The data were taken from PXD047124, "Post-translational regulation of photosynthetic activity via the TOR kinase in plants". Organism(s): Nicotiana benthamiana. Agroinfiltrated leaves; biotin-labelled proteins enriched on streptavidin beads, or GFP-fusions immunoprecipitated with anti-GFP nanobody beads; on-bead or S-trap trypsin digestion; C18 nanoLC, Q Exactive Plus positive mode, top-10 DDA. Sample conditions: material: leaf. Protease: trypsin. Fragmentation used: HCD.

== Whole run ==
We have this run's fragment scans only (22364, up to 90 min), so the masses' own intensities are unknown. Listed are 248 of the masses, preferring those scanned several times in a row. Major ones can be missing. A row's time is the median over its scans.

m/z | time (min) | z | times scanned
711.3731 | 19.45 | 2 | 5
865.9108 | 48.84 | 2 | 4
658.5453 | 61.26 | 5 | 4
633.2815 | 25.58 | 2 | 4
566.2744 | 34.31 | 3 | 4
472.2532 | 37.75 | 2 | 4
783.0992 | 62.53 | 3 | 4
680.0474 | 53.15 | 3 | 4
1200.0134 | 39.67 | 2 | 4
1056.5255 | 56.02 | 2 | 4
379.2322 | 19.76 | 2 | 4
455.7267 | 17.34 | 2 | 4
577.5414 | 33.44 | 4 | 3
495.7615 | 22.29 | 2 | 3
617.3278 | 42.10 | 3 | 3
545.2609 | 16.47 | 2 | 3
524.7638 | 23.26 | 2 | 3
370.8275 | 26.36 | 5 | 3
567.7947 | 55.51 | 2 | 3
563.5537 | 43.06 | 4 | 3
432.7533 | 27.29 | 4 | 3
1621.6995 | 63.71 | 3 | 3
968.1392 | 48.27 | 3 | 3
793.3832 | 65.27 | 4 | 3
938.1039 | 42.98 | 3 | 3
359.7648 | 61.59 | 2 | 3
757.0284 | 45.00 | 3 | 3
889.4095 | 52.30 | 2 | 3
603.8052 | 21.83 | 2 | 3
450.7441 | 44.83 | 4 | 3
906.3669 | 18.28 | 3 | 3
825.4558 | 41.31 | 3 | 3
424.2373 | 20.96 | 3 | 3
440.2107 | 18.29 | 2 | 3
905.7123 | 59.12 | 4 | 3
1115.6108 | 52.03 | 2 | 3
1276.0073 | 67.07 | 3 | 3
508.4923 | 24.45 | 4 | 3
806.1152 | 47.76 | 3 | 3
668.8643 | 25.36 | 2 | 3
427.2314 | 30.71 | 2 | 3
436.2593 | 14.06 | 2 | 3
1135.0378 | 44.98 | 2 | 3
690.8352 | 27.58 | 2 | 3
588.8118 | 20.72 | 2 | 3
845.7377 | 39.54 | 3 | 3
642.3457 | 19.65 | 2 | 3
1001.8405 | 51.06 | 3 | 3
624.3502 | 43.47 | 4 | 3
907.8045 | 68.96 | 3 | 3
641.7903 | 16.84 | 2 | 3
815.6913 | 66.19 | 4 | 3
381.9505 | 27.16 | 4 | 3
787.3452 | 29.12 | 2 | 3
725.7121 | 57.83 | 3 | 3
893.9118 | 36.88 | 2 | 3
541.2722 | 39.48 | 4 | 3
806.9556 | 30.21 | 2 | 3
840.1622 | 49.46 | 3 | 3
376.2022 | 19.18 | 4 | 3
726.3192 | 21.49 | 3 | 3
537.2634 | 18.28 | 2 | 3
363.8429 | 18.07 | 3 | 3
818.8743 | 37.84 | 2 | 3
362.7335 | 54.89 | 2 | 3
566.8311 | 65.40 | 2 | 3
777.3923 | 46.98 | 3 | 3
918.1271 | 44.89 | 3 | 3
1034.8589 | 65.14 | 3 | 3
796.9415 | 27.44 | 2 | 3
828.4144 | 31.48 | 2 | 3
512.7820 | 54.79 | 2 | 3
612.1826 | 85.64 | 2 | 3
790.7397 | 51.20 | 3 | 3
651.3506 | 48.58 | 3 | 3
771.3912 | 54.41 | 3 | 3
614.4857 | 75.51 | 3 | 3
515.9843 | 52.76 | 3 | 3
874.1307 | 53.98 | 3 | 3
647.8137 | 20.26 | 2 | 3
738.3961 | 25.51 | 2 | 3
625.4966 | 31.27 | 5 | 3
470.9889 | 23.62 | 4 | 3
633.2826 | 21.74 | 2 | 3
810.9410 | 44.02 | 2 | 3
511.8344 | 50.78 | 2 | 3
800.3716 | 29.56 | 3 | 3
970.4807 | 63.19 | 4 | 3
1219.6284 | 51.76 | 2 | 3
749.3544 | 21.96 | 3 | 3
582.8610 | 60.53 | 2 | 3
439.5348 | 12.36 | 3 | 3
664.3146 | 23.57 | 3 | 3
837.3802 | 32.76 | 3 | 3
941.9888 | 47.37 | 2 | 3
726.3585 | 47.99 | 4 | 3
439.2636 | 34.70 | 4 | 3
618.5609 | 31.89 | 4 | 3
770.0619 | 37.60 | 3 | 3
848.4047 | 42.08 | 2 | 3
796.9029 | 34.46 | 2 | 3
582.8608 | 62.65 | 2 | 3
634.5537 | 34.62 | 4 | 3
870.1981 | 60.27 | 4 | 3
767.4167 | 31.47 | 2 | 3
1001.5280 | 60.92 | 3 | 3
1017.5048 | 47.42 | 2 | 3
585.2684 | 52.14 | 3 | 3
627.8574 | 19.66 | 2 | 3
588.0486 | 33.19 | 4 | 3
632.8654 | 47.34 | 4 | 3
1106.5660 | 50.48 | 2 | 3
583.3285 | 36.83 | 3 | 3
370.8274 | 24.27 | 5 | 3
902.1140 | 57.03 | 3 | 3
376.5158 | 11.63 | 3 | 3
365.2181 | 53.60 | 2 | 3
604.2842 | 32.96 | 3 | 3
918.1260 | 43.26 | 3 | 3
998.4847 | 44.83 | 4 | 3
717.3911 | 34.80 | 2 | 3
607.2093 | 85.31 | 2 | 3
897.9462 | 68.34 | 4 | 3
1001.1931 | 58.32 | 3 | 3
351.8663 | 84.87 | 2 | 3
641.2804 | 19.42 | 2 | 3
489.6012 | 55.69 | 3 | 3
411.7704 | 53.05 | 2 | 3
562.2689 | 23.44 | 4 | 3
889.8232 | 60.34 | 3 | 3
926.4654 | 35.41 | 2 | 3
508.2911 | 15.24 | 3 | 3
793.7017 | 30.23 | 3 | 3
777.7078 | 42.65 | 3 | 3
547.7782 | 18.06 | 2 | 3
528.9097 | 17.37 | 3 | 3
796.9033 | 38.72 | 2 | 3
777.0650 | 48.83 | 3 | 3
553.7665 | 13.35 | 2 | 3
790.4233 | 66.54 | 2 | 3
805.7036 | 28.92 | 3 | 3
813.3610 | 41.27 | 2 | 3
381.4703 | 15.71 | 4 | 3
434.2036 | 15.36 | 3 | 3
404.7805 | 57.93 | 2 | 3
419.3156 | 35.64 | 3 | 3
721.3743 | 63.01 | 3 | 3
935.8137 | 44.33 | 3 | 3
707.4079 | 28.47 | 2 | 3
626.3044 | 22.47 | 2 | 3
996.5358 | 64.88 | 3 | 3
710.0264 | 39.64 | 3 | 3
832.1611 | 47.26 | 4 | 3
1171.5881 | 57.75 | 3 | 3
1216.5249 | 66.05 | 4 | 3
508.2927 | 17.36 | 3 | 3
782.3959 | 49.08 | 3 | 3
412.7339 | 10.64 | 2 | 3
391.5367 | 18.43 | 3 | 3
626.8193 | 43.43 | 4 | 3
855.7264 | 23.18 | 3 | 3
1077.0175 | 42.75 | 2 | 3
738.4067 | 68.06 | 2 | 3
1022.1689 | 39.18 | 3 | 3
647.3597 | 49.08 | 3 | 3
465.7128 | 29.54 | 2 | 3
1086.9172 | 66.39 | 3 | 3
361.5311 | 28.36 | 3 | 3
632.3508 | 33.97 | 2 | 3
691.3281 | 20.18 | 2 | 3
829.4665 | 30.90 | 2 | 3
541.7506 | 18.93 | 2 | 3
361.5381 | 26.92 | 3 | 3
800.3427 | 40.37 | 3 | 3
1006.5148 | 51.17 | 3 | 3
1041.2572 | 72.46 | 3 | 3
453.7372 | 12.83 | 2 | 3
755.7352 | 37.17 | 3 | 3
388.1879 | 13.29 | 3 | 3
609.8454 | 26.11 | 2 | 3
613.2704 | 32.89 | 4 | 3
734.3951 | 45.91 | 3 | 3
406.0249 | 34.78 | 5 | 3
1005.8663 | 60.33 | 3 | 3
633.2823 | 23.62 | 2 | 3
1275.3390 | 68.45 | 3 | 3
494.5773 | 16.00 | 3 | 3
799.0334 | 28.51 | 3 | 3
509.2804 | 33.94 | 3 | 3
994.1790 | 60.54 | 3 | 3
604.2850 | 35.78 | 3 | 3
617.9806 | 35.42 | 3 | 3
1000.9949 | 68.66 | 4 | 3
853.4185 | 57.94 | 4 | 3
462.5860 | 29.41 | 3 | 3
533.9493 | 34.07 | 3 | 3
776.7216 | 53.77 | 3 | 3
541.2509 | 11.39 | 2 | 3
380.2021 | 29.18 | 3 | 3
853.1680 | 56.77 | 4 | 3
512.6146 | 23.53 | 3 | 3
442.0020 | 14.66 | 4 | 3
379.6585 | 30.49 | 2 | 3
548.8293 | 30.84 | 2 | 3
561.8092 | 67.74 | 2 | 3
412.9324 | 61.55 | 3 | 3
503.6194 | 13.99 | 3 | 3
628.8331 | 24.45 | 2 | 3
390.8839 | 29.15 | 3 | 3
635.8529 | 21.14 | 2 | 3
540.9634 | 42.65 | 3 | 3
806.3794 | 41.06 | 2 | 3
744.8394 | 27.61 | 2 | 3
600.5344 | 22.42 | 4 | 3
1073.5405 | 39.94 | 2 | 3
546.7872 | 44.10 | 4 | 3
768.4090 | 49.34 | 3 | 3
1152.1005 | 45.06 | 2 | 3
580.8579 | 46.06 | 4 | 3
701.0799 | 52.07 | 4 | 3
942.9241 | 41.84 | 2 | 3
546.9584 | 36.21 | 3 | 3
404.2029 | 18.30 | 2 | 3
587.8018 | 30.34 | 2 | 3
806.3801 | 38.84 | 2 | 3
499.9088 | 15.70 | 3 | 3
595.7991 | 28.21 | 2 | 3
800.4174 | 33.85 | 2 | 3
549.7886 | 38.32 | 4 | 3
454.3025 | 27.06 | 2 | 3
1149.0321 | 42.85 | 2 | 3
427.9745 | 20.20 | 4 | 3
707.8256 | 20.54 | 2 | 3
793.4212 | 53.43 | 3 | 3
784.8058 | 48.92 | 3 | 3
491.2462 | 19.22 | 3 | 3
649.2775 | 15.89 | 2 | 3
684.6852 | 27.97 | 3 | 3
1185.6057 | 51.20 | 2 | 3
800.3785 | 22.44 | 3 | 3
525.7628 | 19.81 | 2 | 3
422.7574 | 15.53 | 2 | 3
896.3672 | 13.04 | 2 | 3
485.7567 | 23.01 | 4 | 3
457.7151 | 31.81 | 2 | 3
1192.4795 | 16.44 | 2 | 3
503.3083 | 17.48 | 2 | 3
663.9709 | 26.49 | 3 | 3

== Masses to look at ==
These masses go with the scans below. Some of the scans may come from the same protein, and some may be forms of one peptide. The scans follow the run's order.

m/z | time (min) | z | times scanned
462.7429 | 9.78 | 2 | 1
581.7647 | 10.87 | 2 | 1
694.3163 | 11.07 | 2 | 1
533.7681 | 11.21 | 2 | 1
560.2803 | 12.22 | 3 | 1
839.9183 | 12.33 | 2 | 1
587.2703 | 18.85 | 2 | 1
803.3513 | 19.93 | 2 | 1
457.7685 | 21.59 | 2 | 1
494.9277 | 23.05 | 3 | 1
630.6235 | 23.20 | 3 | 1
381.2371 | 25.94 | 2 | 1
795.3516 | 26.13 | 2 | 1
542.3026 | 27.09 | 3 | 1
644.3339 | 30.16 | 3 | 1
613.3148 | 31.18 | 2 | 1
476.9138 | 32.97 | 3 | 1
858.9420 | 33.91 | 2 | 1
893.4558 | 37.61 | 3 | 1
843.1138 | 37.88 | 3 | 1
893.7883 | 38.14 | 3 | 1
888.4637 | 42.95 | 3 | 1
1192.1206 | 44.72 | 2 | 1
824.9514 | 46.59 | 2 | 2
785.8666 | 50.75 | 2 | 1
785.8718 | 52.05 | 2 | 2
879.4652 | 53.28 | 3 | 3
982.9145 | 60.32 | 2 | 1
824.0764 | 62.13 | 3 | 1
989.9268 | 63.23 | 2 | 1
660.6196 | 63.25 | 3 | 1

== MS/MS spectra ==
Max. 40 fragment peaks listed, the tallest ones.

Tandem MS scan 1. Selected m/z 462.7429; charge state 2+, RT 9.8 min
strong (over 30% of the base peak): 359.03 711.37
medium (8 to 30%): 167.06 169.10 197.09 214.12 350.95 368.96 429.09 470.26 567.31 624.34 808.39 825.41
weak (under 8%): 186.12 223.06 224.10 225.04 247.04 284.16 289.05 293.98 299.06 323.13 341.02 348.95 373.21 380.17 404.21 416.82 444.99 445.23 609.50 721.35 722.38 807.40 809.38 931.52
Assignments:
- 711.37: y7
- 567.31: y5
- 470.26: y4
- 825.41: y8
- 214.12: b2
- 624.34: y6
- 197.09: b2-NH3
- 373.21: y3
- 186.12: a2
- 404.21: y8-H2O++
- 807.40: y8-H2O
- 284.16: y5++
Ranked matches:
  VNSGPPPEK | very strong
Protein: 29 kDa ribonucleoprotein A, chloroplastic (Q08935, Nicotiana sylvestris)

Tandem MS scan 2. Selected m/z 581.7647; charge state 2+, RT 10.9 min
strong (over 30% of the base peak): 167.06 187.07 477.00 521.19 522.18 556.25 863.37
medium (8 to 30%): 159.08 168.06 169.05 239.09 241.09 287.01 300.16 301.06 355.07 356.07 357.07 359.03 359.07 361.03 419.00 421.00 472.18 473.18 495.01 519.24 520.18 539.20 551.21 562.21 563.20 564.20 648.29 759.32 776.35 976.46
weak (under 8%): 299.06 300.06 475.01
Assignments:
- 863.37: y7
- 187.07: b2
- 976.46: y8
- 776.35: y6
- 159.08: a2
- 648.29: y5
- 519.24: y4
- 300.16: b3
- 759.32: b7
Ranked matches:
  GELSQEDQEK | very strong
Protein: H/ACA ribonucleoprotein complex subunit 2 (LOC104244852, A0A1U7Y3F1, Nicotiana sylvestris)

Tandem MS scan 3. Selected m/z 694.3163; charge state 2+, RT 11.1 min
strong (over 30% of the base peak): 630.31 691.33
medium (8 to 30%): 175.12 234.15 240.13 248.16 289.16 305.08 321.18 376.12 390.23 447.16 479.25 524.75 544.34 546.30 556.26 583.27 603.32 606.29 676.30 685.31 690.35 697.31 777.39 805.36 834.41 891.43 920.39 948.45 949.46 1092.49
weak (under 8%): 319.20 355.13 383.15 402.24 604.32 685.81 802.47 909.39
Assignments:
- 691.33: y7
- 920.39: y9
- 479.25: y5
- 583.27: b5
- 697.31: b6
- 805.36: y8
- 321.18: y3
- 685.31: prec-H2O++
- 234.15: y2
- 524.75: y10++
- 909.39: b8
- 685.81: prec-NH3++
Ranked matches:
  (pyro)-QVEKDNPDGTSSK | strong
Protein: FHA domain-containing protein DDL isoform X1 (LOC104245935, A0A1U7YA21, Nicotiana sylvestris)

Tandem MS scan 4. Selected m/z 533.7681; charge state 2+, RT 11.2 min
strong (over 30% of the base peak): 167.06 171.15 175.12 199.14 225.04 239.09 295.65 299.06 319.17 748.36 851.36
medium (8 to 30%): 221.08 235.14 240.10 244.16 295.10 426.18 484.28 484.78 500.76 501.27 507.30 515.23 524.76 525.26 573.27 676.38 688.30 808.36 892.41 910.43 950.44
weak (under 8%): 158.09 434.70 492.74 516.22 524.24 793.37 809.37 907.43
Assignments:
- 319.17: y3
- 851.36: y7-NH3
- 295.65: y5++
- 748.36: b6
- 171.15: a2
- 175.12: y1
- 199.14: b2
- 950.44: y8-NH3
- 525.26: prec-NH3++
- 688.30: y6-NH3
- 426.18: y7-NH3++
- 573.27: y5-NH3
- 892.41: b8
- 158.09: y1-NH3
- 434.70: y7++
Ranked matches:
  VVYDRDSGR | strong
Protein: 29 kDa ribonucleoprotein A, chloroplastic (Q08935, Nicotiana sylvestris)

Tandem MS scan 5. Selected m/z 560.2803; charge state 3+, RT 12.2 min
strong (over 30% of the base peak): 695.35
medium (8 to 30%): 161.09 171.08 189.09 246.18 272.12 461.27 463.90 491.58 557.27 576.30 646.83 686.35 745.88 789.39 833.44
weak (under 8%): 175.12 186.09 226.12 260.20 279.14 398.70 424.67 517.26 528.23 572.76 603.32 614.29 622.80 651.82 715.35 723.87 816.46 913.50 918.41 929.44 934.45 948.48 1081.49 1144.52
Assignments:
- 695.35: y13++
- 745.88: y14++
- 833.44: y8
- 646.83: y12++
- 161.09: a2
- 171.08: b2-H2O
- 463.90: y13+++
- 461.27: y4
- 789.39: y15++
- 189.09: b2
- 272.12: b3-H2O
- 557.27: int(PSTRN(deam))
- 686.35: y13-H2O++
- 576.30: y5
- 246.18: y2
- 603.32: y11++
- 614.29: int(PSTRN(deam)G)
Ranked matches:
  TSTPSTRN(deam)GTVDSQVK | strong
Protein: Large ribosomal subunit protein uL2cz/uL2cy (rpl2-A, Q3C1N6, Nicotiana sylvestris)

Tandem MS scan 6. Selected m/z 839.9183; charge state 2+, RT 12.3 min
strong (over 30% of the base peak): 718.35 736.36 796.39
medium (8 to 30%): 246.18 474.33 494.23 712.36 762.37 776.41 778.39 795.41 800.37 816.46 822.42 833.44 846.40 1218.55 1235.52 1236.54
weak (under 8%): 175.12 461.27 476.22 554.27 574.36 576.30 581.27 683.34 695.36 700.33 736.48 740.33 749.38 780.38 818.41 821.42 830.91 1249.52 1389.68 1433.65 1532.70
Same neutral mass as scan 5, at another charge and at about the same time. Shared peaks include that scan's y2, y4, y5, y8 and y13++.
Assignments:
- 776.41: y7
- 1218.55: b12
- 846.40: b8
- 833.44: y8
- 494.23: b10-NH3++
- 246.18: y2
- 461.27: y4
- 1433.65: b14
- 780.38: y15-H2O++
- 830.91: prec-H2O++
- 695.36: y13++
- 576.30: y5
- 1532.70: b15
- 1389.68: y13
Ranked matches:
  TSTPSTRN(deam)GTVDSQVK | moderate
Protein: Large ribosomal subunit protein uL2cz/uL2cy (rpl2-A, Q3C1N6, Nicotiana sylvestris), if the peptide is right

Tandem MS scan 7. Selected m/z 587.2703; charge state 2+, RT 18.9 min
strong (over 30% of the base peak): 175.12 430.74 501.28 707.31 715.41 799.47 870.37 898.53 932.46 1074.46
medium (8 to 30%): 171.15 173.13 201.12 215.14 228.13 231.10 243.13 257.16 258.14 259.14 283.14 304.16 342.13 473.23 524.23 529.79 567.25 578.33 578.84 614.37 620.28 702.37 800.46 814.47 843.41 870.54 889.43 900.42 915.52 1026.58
Assignments:
- 707.31: y6
- 175.12: y1
- 870.37: y7
- 1074.46: y9
- 620.28: y5
- 304.16: b3
Ranked matches:
  VGFYSSTC(cam)PR | very strong
Protein: Peroxidase N1 (poxN1, Q9XIV8, Nicotiana tabacum)
Probably co-isolated: EETVTLGPATR (2+, m/z 587.31): y5 501.28, y7 715.41, y8 814.47, y9 915.52

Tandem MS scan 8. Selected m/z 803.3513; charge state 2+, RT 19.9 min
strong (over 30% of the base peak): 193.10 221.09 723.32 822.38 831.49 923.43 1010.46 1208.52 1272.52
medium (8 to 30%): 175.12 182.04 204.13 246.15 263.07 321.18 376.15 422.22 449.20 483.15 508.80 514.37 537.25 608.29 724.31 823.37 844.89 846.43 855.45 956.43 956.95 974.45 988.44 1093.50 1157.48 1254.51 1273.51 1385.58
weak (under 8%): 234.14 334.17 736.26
Assignments:
- 1010.46: y10
- 1272.52: y12
- 723.32: y7
- 1208.52: y12-CH4SO
- 221.09: b2
- 193.10: a2
- 822.38: y8
- 923.43: y9
- 608.29: y6
- 422.22: y4
- 1157.48: y11
- 321.18: y3
- 537.25: y5
- 1093.50: y11-CH4SO
- 263.07: int(DM(ox))
- 1254.51: y12-H2O
- 449.20: b4
- 376.15: int(IDM(ox))
- 334.17: b3
- 234.14: y2
Ranked matches:
  GYIDM(ox)STVDADTSSK | very strong
Protein: Glyoxylate/succinic semialdehyde reductase 1 (LOC104217511, A0A1U7VVX0, Nicotiana sylvestris)

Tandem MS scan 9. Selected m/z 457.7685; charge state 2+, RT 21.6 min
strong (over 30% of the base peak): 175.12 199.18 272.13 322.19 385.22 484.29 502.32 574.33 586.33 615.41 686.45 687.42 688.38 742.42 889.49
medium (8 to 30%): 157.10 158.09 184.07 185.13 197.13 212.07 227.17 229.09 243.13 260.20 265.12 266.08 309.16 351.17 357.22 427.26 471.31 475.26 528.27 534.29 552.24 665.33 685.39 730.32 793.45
Assignments:
- 502.32: y4
- 615.41: y5
- 272.13: a3
- 686.45: y6
- 212.07: b2-NH3
- 260.20: y2
- 229.09: b2
Ranked matches:
  NNAIELIK | strong
Protein: Translation initiation factor IF-3 (LOC104227157, A0A1U7WTR5, Nicotiana sylvestris)
Probably co-isolated: RDIVFGVDRPAK (3+, m/z 458.26): b3 385.22, b4 484.29, y5 586.33, y6 685.39, b6 688.38, y7 742.42, y8 889.49

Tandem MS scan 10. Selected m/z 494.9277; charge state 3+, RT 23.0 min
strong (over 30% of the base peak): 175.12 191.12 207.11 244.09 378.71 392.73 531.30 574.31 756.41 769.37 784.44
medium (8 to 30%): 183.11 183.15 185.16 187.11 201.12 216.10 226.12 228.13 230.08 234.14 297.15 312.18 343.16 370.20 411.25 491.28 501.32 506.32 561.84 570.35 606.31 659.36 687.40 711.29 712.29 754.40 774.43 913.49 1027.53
Assignments:
- 784.44: y6
- 244.09: b3
- 175.12: y1
- 574.31: y4
- 392.73: y6++
- 411.25: y3
- 312.18: y2
- 216.10: a3
- 1027.53: y8
- 687.40: y5
- 913.49: y7
- 343.16: b4
Ranked matches:
  GGEVLNEPLYVHR | very strong
Protein: FHA domain-containing protein DDL isoform X1 (LOC104245935, A0A1U7YA21, Nicotiana sylvestris)

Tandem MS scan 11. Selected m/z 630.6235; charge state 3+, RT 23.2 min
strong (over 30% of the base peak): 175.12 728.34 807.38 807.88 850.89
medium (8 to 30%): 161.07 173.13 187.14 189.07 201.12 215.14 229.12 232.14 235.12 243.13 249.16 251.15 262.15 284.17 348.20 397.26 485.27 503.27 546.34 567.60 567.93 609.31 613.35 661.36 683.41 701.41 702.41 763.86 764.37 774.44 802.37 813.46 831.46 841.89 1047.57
Assignments: nothing assigned
Ranked matches: unassigned

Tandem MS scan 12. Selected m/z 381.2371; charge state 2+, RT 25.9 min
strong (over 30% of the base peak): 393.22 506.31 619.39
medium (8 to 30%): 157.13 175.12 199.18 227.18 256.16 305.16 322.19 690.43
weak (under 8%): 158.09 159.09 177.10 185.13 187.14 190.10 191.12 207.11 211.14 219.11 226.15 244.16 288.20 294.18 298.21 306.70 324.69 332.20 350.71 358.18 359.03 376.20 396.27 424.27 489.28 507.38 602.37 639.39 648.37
Assignments:
- 506.31: y4
- 393.22: y3
- 619.39: y5
- 175.12: y1
- 199.18: int(LL-CO)
- 256.16: b3
- 690.43: y6
- 305.16: y2-NH3
- 322.19: y2
- 157.13: int(AL-CO)
- 227.18: int(LL)
- 185.13: int(AL)
- 376.20: y3-NH3
- 158.09: y1-NH3
- 489.28: y4-NH3
- 298.21: int(ALL)
- 219.11: int(AF)
- 191.12: int(AF-CO)
- 602.37: y5-NH3
- 332.20: int(LAF)
Ranked matches:
  AALLAFR | very strong
Protein: DNA-damage-repair/toleration protein DRT100-like precursor (LRR1, D2CFI9, Nicotiana tabacum)

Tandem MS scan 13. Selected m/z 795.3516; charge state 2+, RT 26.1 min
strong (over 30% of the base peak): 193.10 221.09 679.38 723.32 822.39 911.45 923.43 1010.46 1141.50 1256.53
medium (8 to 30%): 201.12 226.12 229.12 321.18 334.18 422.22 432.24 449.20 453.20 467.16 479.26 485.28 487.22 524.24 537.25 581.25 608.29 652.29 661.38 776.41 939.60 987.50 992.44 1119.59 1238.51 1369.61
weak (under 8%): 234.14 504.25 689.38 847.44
Compared with scan 8, this peptide measures about 16.00 Da lighter. Recurring here: scan 8's y3, y4, y5, y6, y7, y8, y9 and y10. Moved by the same mass: scan 8's y11 to 1141.50, y12 to 1256.53.
Assignments:
- 1010.46: y10
- 1256.53: y12
- 723.32: y7
- 193.10: a2
- 221.09: b2
- 923.43: y9
- 822.39: y8
- 1141.50: y11
- 608.29: y6
- 422.22: y4
- 449.20: b4
- 537.25: y5
- 1369.61: y13
- 321.18: y3
- 229.12: int(ID)
- 334.18: b3
- 992.44: y10-H2O
- 201.12: int(TV)
- 1238.51: y12-H2O
- 234.14: y2
Ranked matches:
  GYIDMSTVDADTSSK | very strong
Protein: Glyoxylate/succinic semialdehyde reductase 1 (LOC104217511, A0A1U7VVX0, Nicotiana sylvestris)

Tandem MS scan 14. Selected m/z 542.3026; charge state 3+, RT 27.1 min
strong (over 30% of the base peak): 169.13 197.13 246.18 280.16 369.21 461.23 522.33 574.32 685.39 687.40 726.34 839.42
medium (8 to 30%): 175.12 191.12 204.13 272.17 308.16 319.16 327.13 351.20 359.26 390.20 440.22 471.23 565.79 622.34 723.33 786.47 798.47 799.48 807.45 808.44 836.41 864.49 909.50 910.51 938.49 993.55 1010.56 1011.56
Assignments:
- 687.40: y7
- 839.42: b8
- 726.34: b7
- 461.23: y5
- 574.32: y6
- 280.16: b3-NH3
- 938.49: b9
- 786.47: y8
- 390.20: y4
- 319.16: y3
Ranked matches:
  KPAEDGQLVILAAGDK | strong
Protein: Glyoxylate/succinic semialdehyde reductase 1 (LOC104217511, A0A1U7VVX0, Nicotiana sylvestris)

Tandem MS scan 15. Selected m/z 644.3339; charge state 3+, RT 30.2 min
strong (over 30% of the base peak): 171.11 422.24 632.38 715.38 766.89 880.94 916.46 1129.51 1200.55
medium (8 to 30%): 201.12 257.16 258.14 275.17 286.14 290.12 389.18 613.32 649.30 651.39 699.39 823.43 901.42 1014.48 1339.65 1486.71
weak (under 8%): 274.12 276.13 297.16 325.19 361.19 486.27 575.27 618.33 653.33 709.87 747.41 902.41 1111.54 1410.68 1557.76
Assignments:
- 880.94: y15++
- 632.38: y5
- 916.46: y16++
- 171.11: b2
- 766.89: y13++
- 422.24: y3
- 823.43: y14++
- 286.14: b3
- 258.14: a3
- 275.17: y2
- 257.16: y2-H2O
- 709.87: y12++
- 276.13: int(FQ)
- 747.41: y6
- 486.27: int(PLFQ)
- 653.33: y11++
Ranked matches:
  VADINLRGESEDPLFQK | very strong
Protein: DNA-damage-repair/toleration protein DRT100-like precursor (LRR1, D2CFI9, Nicotiana tabacum)

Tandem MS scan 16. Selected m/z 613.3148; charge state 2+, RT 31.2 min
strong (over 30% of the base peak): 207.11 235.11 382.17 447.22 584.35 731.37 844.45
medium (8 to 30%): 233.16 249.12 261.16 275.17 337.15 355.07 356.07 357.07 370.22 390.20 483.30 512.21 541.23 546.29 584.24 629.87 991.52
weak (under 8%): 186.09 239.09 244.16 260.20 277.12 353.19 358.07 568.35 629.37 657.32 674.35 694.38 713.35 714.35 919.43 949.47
Assignments:
- 731.37: y8
- 207.11: a2
- 235.11: b2
- 844.45: y9
- 382.17: b3
- 447.22: y5
- 991.52: y10
- 546.29: y6
- 233.16: int(FL-CO)
- 275.17: y3
- 390.20: y4
- 261.16: int(FL)
- 674.35: y7
- 714.35: y8-NH3
- 657.32: y7-NH3
- 186.09: int(GQ)
Ranked matches:
  SFFLGQVGN(deam)GAK | very strong
Protein: Glyoxylate/succinic semialdehyde reductase 1 (LOC104217511, A0A1U7VVX0, Nicotiana sylvestris)

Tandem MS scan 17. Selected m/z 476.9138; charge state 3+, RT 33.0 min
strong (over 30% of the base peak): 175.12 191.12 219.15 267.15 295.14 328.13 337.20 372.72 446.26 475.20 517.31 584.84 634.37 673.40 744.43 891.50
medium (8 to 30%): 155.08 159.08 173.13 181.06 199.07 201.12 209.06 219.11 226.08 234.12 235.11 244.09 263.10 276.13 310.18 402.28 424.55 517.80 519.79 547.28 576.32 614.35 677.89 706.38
Assignments:
- 744.43: y7
- 673.40: y6
- 446.26: y8++
- 267.15: int(FF-CO)
- 372.72: y7++
- 517.31: y4
- 891.50: y8
- 191.12: int(FA-CO)
- 175.12: y1
- 295.14: int(FF)
- 337.20: y6++
- 519.79: y9++
- 226.08: b2-H2O
- 402.28: y3
- 244.09: b2
- 219.11: int(FA)
- 276.13: int(FAG)
Ranked matches:
  ENFFFAGVDKVR | very strong
Protein: 3-hydroxyacyl-[acyl-carrier-protein] dehydratase (LOC104211388, A0A1U7VA73, Nicotiana sylvestris)

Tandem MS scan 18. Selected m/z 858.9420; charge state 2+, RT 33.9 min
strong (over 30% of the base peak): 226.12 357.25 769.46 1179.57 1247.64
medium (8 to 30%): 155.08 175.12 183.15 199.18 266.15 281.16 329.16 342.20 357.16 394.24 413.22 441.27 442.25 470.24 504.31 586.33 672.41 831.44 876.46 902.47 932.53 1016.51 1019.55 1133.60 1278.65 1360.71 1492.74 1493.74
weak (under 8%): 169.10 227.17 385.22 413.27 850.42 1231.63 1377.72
Assignments:
- 769.46: y7
- 357.25: y3
- 226.12: b3
- 1247.64: y11
- 1360.71: y12
- 1133.60: y10
- 357.16: b4
- 413.22: int(PAMI)
- 1019.55: y9
- 504.31: y4
- 155.08: b2
- 442.25: a5
- 329.16: a4
- 932.53: y8
- 470.24: b5
- 672.41: y6
- 266.15: int(PPA)
- 169.10: int(PA)
- 850.42: prec-NH3++
Ranked matches:
  GPAMINNSYPPAFPLK | very strong
Protein: Glyoxylate/succinic semialdehyde reductase 1 (LOC104217511, A0A1U7VVX0, Nicotiana sylvestris)

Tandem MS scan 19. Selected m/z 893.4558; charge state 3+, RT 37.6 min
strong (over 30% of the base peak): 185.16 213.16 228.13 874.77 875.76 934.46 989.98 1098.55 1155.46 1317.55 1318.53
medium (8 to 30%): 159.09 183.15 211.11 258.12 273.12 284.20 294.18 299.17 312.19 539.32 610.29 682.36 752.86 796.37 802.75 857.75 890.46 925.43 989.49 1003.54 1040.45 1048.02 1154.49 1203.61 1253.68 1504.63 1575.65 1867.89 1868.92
Assignments:
- 934.46: y18++
- 989.98: y19-NH3++
- 1098.55: y21++
- 989.49: y19-H2O++
- 1867.89: y18
- 1203.61: y23++
- 273.12: b3
- 312.19: int(PLT)
- 890.46: y9
- 294.18: int(PLT-H2O)
- 1048.02: y20++
- 1253.68: y12
- 802.75: y23+++
- 1003.54: y10
Ranked matches:
  SGQPLTVQPGDDMVLHLSQASLGEAK | strong
Protein: a variant or close relative of Histone deacetylase HDT1-like (LOC104215953, A0A1U7VH13, Nicotiana sylvestris)
Probably co-isolated: VIAWYDNEWGYSQR (2+, m/z 893.91): b2 213.16, b3 284.20, y5 610.29, y6 796.37, y10 1317.55

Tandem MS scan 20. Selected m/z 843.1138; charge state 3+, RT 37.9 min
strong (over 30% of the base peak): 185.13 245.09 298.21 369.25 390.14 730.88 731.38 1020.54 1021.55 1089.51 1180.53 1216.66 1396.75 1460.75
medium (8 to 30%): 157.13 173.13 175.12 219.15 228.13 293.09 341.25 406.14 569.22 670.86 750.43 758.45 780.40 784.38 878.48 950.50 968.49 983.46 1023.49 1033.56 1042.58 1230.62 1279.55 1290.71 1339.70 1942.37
Assignments:
- 1216.66: y12
- 1460.75: y14
- 731.38: y14++ isotope
- 730.88: y14++
- 369.25: b4
- 1396.75: y14-CH4SO
- 185.13: b2
- 298.21: b3
- 1021.55: y10 isotope
- 1020.54: y10
- 950.50: b10-H2O
- 1023.49: y20++
- 341.25: a4
- 968.49: b10
- 878.48: y8
- 157.13: a2
- 780.40: y15++
Ranked matches:
  LALALGDENAVPM(ox)PVAAAANEAFKK | strong
Protein: Glyoxylate/succinic semialdehyde reductase 1 (LOC104217511, A0A1U7VVX0, Nicotiana sylvestris)

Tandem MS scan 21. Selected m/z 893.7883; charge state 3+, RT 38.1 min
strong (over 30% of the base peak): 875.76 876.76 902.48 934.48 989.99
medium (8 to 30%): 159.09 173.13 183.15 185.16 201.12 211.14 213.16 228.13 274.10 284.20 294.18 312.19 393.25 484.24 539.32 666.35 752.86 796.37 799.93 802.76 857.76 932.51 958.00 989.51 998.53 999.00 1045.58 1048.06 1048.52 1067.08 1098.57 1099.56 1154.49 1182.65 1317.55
Assignments:
- 934.48: y18++
- 989.99: y19-NH3++
- 902.48: y18-CH4SO++
- 1098.57: y21++
- 802.76: y23+++
- 484.24: b5
- 294.18: int(PLT-H2O)
- 932.51: y9
- 312.19: int(PLT)
- 1045.58: y10
- 799.93: y15++
- 989.51: y19-H2O++
- 1048.06: y20++
- 666.35: b7-H2O
- 1182.65: y11
- 274.10: b3
- 998.53: y19++
Ranked matches:
  SGEPLTVQPGDGM(ox)VLHLSQASLGELK | strong
Protein: Histone deacetylase HDT1-like (LOC104215953, A0A1U7VH13, Nicotiana sylvestris)

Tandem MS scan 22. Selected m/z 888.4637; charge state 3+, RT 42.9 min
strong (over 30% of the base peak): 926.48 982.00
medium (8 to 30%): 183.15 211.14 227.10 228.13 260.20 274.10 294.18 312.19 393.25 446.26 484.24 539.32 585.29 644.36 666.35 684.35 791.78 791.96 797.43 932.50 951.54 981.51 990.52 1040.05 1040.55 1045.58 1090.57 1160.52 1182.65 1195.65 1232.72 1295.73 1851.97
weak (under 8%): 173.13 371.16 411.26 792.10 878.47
Compared with scan 21, this peptide measures about 15.97 Da lighter. Recurring here: that scan's b3, b5, y9, y10 and y11. Shifted by that mass, divided by the ion's charge: scan 21's y18++ to 926.48, y19++ to 990.52, y20++ to 1040.05, y21++ to 1090.57, y23+++ to 797.43.
Assignments:
- 926.48: y18++
- 982.00: y19-NH3++
- 932.50: y9
- 183.15: int(PL-CO)
- 1090.57: y21++
- 312.19: int(PLT)
- 1040.55: y20++ isotope
- 1182.65: y11
- 797.43: y23+++
- 981.51: y19-H2O++
- 294.18: int(PLT-H2O)
- 1045.58: y10
- 211.14: int(PL)
- 1851.97: y18
- 1040.05: y20++
- 539.32: int(PLTVQ)
- 1295.73: y12
- 666.35: b7-H2O
- 585.29: b6
- 484.24: b5
- 260.20: y2
- 228.13: int(VQ)
- 990.52: y19++
- 1195.65: y23++
- 684.35: b7
- 227.10: int(EP)
- 274.10: b3
- 446.26: y4
- 411.26: int(PLTV)
- 371.16: b4
Ranked matches:
  SGEPLTVQPGDGMVLHLSQASLGELK | strong
Protein: Histone deacetylase HDT1-like (LOC104215953, A0A1U7VH13, Nicotiana sylvestris)

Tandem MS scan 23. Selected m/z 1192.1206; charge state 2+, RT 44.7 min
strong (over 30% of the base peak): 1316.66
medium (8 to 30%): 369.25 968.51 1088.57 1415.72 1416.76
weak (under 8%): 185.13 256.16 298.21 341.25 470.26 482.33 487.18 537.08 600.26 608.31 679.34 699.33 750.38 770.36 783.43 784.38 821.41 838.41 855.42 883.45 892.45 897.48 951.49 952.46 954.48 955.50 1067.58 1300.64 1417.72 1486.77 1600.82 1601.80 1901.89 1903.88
Against scan 20, this peptide measures about 144.09 Da lighter. Shared peaks include that scan's b2, b3, b4 and b10. Shifted by that mass: that scan's y14 to 1316.66 (y13 here).
Assignments:
- 1316.66: y13
- 1088.57: y11
- 1415.72: y14
- 369.25: b4
- 968.51: b10
- 892.45: y9
- 1067.58: b11
- 750.38: y7
- 298.21: b3
- 1486.77: y15
- 608.31: y5
- 1901.89: y19
- 679.34: y6
- 951.49: b10-NH3
- 821.41: y8
- 341.25: a4
- 185.13: b2
- 482.33: b5
- 897.48: b9
- 256.16: int(ALA)
- 1600.82: y16
- 783.43: b8
Ranked matches:
  LALALGDENAVPMPVAAAANEAFK | very strong
Protein: Glyoxylate/succinic semialdehyde reductase 1 (LOC104217511, A0A1U7VVX0, Nicotiana sylvestris)

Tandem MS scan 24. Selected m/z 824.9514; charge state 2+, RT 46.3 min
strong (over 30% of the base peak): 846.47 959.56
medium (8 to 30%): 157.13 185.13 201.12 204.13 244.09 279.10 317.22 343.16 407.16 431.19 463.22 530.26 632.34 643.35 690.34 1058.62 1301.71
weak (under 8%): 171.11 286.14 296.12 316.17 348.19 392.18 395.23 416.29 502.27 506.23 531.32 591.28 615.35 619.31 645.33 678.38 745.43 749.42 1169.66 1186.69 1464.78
Assignments:
- 846.47: y8
- 959.56: y9
- 185.13: b2
- 157.13: a2
- 1058.62: y10
- 407.16: int(YDQ)
- 643.35: int(PAFDVL)
- 530.26: int(PAFDV)
- 431.19: int(PAFD)
- 1301.71: y12
- 204.13: y2
- 279.10: int(YD)
- 690.34: b6
- 343.16: int(DQV)
- 244.09: int(DQ)
- 463.22: b4
- 317.22: y3
- 591.28: b5
- 416.29: y4
- 1169.66: y11-NH3
- 678.38: y6
- 506.23: int(YDQV)
- 348.19: b3
- 531.32: y5
- 1186.69: y11
- 171.11: int(LG)
- 1464.78: y13
- 392.18: int(LYD)
- 749.42: y7
- 316.17: int(PAF)
Ranked matches:
  ALYDQVLPAFDVLGK | very strong
Protein: Glyoxylate/succinic semialdehyde reductase 1 (LOC104217511, A0A1U7VVX0, Nicotiana sylvestris)

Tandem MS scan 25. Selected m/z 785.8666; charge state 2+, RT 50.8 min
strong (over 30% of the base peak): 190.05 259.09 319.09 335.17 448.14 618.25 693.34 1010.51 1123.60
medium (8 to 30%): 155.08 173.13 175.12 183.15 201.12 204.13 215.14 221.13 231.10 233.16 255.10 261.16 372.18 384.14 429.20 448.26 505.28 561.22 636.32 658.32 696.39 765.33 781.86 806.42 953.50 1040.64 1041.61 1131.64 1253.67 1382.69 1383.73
Assignments:
- 190.05: b1
- 1010.51: y10
- 448.14: b3
- 259.09: int(EE)
- 693.34: y7
- 319.09: b2
- 335.17: y3
- 1123.60: y11
- 618.25: b5
- 204.13: y2
- 806.42: y8
- 505.28: y5
- 372.18: int(EEI)
- 953.50: y9
- 636.32: y6
- 429.20: int(EEIG)
- 561.22: b4
- 231.10: int(EE-CO)
- 233.16: int(FL-CO)
- 448.26: y4
- 765.33: b6
- 384.14: b3-CH4SO
- 261.16: int(FL)
- 255.10: b2-CH4SO
Ranked matches:
  (ac)-M(ox)EEIGFLGMGIMGK | very strong
Protein: a variant or close relative of Glyoxylate/succinic semialdehyde reductase 1 (LOC104217511, A0A1U7VVX0, Nicotiana sylvestris)

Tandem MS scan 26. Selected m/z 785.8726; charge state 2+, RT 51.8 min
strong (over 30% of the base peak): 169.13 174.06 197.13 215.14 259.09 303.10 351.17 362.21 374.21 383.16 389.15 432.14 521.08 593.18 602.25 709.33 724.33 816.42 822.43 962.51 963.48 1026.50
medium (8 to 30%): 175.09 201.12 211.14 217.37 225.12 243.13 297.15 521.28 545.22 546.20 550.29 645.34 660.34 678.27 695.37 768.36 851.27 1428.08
Assignments:
- 709.33: y7
- 432.14: b3
- 303.10: b2
- 1026.50: y10
- 822.43: y8
- 602.25: b5
- 351.17: y3
- 174.06: b1
- 962.51: y10-CH4SO
- 645.34: y7-CH4SO
- 545.22: b4
- 521.28: y5
Ranked matches:
  (ac)-MEEIGFLGMGIM(ox)GK | very strong
Protein: a variant or close relative of Glyoxylate/succinic semialdehyde reductase 1 (LOC104217511, A0A1U7VVX0, Nicotiana sylvestris)

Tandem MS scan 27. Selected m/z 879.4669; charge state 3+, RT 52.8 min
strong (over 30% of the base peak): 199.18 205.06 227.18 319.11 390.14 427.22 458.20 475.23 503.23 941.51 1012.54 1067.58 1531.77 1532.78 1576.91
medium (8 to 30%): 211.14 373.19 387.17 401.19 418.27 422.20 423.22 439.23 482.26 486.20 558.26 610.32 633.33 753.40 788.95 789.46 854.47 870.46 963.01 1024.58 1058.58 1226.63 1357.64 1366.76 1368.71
Assignments:
- 1067.58: y20++
- 390.14: b4
- 1576.91: y15
- 427.22: int(PLTD)
- 319.11: b3
- 503.23: b5
- 475.23: a5
- 205.06: b2
- 418.27: y4
- 558.26: int(PLTDM)
- 1024.58: y9
- 486.20: b5-NH3
- 1366.76: y13
- 1058.58: y20-H2O++
- 211.14: int(LP)
- 854.47: y16++
- 788.95: y15++
Ranked matches:
  M(ox)GNALPLTDMPLGTAIHNIEITLGK | strong
Protein: Large ribosomal subunit protein uL2cz/uL2cy (rpl2-A, Q3C1N6, Nicotiana sylvestris)

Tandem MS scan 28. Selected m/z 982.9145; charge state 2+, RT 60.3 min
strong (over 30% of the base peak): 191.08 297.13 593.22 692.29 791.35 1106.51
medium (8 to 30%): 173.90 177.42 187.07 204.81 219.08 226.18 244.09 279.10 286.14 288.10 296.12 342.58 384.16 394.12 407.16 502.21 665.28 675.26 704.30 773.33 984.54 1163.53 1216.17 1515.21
Assignments:
- 692.29: b6
- 297.13: y2
- 593.22: b5
- 191.08: int(SM-CO)
- 791.35: b7
- 1106.51: b10
- 675.26: b6-NH3
- 773.33: b7-H2O
- 286.14: int(EVG)
- 407.16: int(YDQ)
- 279.10: int(DY)
- 244.09: int(DQ)
- 187.07: b2
- 1163.53: b11
- 219.08: int(SM)
- 384.16: y3
Ranked matches:
  ADYDQVVSEVGEMASSMF | strong
Protein: a variant or close relative of H/ACA ribonucleoprotein complex subunit 2 (LOC104244852, A0A1U7Y3F1, Nicotiana sylvestris)

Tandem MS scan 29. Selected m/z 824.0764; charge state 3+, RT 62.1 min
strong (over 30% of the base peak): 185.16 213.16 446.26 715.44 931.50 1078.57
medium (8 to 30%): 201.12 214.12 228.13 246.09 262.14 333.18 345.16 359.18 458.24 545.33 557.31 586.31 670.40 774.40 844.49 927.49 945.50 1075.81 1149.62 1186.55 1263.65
Assignments:
- 931.50: y9
- 715.44: y7
- 1078.57: y10
- 446.26: y4
- 185.16: a2
- 213.16: b2
- 545.33: y5
- 1263.65: y12
- 262.14: y2
- 1149.62: y11
- 557.31: b5
- 333.18: y3
- 214.12: int(VN)
- 927.49: b9-H2O
- 345.16: int(VNM)
- 844.49: y8
- 458.24: int(VNMI)
- 945.50: b9
- 246.09: int(NM)
- 670.40: b6
Ranked matches:
  LVVNMIMGSMMNAFSEGIVLADK | very strong
Protein: a variant or close relative of Glyoxylate/succinic semialdehyde reductase 1 (LOC104217511, A0A1U7VVX0, Nicotiana sylvestris)

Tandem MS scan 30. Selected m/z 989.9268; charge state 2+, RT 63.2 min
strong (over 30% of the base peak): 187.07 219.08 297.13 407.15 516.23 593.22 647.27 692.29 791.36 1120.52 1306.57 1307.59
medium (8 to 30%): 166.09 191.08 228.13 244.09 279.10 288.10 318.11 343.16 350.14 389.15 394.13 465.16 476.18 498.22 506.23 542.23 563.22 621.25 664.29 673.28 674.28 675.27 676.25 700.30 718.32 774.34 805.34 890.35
Assignments:
- 692.29: b6
- 791.36: b7
- 297.13: y2
- 1306.57: b12
- 593.22: b5
- 407.15: int(YDQ)
- 219.08: int(SM)
- 187.07: b2
- 1120.52: b10
- 465.16: b4
- 675.27: b6-NH3
- 674.28: b6-H2O
- 191.08: int(SM-CO)
- 166.09: y1
- 228.13: int(QV)
- 279.10: int(DY)
- 343.16: int(DQV)
- 664.29: a6
- 673.28: y6
- 506.23: int(YDQV)
- 394.13: int(DYD)
- 389.15: int(GEMA)
- 318.11: int(GEM)
- 542.23: y5
- 350.14: b3
- 774.34: b7-NH3
- 244.09: int(DQ)
Ranked matches:
  ADYDQVVSEIGEMASSMF | very strong
Protein: H/ACA ribonucleoprotein complex subunit 2 (LOC104244852, A0A1U7Y3F1, Nicotiana sylvestris)

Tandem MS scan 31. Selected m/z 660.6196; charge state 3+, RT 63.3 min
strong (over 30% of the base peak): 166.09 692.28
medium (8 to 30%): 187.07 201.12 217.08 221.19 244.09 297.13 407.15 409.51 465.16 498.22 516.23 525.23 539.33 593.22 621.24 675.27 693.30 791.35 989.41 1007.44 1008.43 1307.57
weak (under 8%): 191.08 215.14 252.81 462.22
Assignments:
- 166.09: y1
- 692.28: b6
- 593.22: b5
- 187.07: b2
- 297.13: y2
- 791.35: b7
- 675.27: b6-NH3
- 989.41: b9-H2O
- 1007.44: b9
- 244.09: int(DQ)
- 465.16: b4
- 217.08: int(SE)
- 407.15: int(YDQ)
Ranked matches:
  ADYDQVVSEIGEMASSMF via the M+1 peak | strong
Protein: H/ACA ribonucleoprotein complex subunit 2 (LOC104244852, A0A1U7Y3F1, Nicotiana sylvestris)

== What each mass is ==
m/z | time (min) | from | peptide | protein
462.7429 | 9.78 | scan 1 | VNSGPPPEK | 29 kDa ribonucleoprotein A, chloroplastic (Q08935)
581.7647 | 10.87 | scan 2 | GELSQEDQEK | H/ACA ribonucleoprotein complex subunit 2 (A0A1U7Y3F1)
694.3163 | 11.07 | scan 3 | (pyro)-QVEKDNPDGTSSK | FHA domain-containing protein DDL isoform X1 (A0A1U7YA21)
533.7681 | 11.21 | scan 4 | VVYDRDSGR | 29 kDa ribonucleoprotein A, chloroplastic (Q08935)
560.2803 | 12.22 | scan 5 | TSTPSTRN(deam)GTVDSQVK | rpl2-A
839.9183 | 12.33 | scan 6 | TSTPSTRN(deam)GTVDSQVK (uncertain) | rpl2-A, if the peptide is right
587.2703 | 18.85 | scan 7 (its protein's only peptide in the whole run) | VGFYSSTC(cam)PR | poxN1 (rests on one peptide)
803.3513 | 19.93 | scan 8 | GYIDM(ox)STVDADTSSK | Glyoxylate/succinic semialdehyde reductase 1 (A0A1U7VVX0)
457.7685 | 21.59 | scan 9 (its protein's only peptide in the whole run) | NNAIELIK | Translation initiation factor IF-3 (A0A1U7WTR5) (rests on one peptide)
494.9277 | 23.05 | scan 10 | GGEVLNEPLYVHR | FHA domain-containing protein DDL isoform X1 (A0A1U7YA21)
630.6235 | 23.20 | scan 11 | no label | -
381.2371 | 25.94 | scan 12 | AALLAFR | LRR1
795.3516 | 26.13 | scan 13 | GYIDMSTVDADTSSK | Glyoxylate/succinic semialdehyde reductase 1 (A0A1U7VVX0)
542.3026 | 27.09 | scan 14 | KPAEDGQLVILAAGDK | Glyoxylate/succinic semialdehyde reductase 1 (A0A1U7VVX0)
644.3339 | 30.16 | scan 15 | VADINLRGESEDPLFQK | LRR1
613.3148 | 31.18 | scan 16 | SFFLGQVGN(deam)GAK | Glyoxylate/succinic semialdehyde reductase 1 (A0A1U7VVX0)
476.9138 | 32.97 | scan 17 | ENFFFAGVDKVR | 3-hydroxyacyl-[acyl-carrier-protein] dehydratase (A0A1U7VA73)
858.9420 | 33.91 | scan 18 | GPAMINNSYPPAFPLK | Glyoxylate/succinic semialdehyde reductase 1 (A0A1U7VVX0)
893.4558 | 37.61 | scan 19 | SGQPLTVQPGDDMVLHLSQASLGEAK | a variant or close relative of Histone deacetylase HDT1-like (A0A1U7VH13)
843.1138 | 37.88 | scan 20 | LALALGDENAVPM(ox)PVAAAANEAFKK | Glyoxylate/succinic semialdehyde reductase 1 (A0A1U7VVX0)
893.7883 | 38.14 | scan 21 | SGEPLTVQPGDGM(ox)VLHLSQASLGELK | Histone deacetylase HDT1-like (A0A1U7VH13)
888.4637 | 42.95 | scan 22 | SGEPLTVQPGDGMVLHLSQASLGELK | Histone deacetylase HDT1-like (A0A1U7VH13)
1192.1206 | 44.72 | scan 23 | LALALGDENAVPMPVAAAANEAFK | Glyoxylate/succinic semialdehyde reductase 1 (A0A1U7VVX0)
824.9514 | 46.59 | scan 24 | ALYDQVLPAFDVLGK | Glyoxylate/succinic semialdehyde reductase 1 (A0A1U7VVX0)
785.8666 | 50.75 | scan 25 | (ac)-M(ox)EEIGFLGMGIMGK | a variant or close relative of Glyoxylate/succinic semialdehyde reductase 1 (A0A1U7VVX0)
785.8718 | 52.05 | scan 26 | (ac)-MEEIGFLGMGIM(ox)GK | a variant or close relative of Glyoxylate/succinic semialdehyde reductase 1 (A0A1U7VVX0)
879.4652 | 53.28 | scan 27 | M(ox)GNALPLTDMPLGTAIHNIEITLGK | rpl2-A
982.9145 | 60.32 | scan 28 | ADYDQVVSEVGEMASSMF | a variant or close relative of H/ACA ribonucleoprotein complex subunit 2 (A0A1U7Y3F1)
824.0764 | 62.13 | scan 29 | LVVNMIMGSMMNAFSEGIVLADK | a variant or close relative of Glyoxylate/succinic semialdehyde reductase 1 (A0A1U7VVX0)
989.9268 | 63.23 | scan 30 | ADYDQVVSEIGEMASSMF | H/ACA ribonucleoprotein complex subunit 2 (A0A1U7Y3F1)
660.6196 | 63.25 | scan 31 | ADYDQVVSEIGEMASSMF via the M+1 peak | H/ACA ribonucleoprotein complex subunit 2 (A0A1U7Y3F1)

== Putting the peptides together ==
- Scans 1 and 4: 2 peptides of 29 kDa ribonucleoprotein A, chloroplastic (Q08935, Nicotiana sylvestris). These scans cover residues 160-168 and 219-227 of its 273 residues.
- Scans 2, 28, 30 and 31: 3 peptides of H/ACA ribonucleoprotein complex subunit 2 (LOC104244852, A0A1U7Y3F1, Nicotiana sylvestris) or of its close relatives.
- Scans 3 and 10: 2 peptides of FHA domain-containing protein DDL isoform X1 (LOC104245935, A0A1U7YA21, Nicotiana sylvestris). These scans cover residues 418-430 and 463-475 of its 528 residues.
- Scans 5 and 27: 2 peptides of Large ribosomal subunit protein uL2cz/uL2cy (rpl2-A, Q3C1N6, Nicotiana sylvestris). These scans cover residues 8-23 and 124-148 of its 274 residues. Scan 6 may belong here too.
- Scans 8, 13, 14, 16, 18, 20, 23, 24, 25, 26 and 29: 9 peptides of Glyoxylate/succinic semialdehyde reductase 1 (LOC104217511, A0A1U7VVX0, Nicotiana sylvestris) or of its close relatives.
- Scans 12 and 15: 2 peptides of DNA-damage-repair/toleration protein DRT100-like precursor (LRR1, D2CFI9, Nicotiana tabacum). These scans cover residues 28-34 and 69-85 of its 365 residues.
- Scans 19, 21 and 22: 2 peptides of Histone deacetylase HDT1-like (LOC104215953, A0A1U7VH13, Nicotiana sylvestris) or of its close relatives.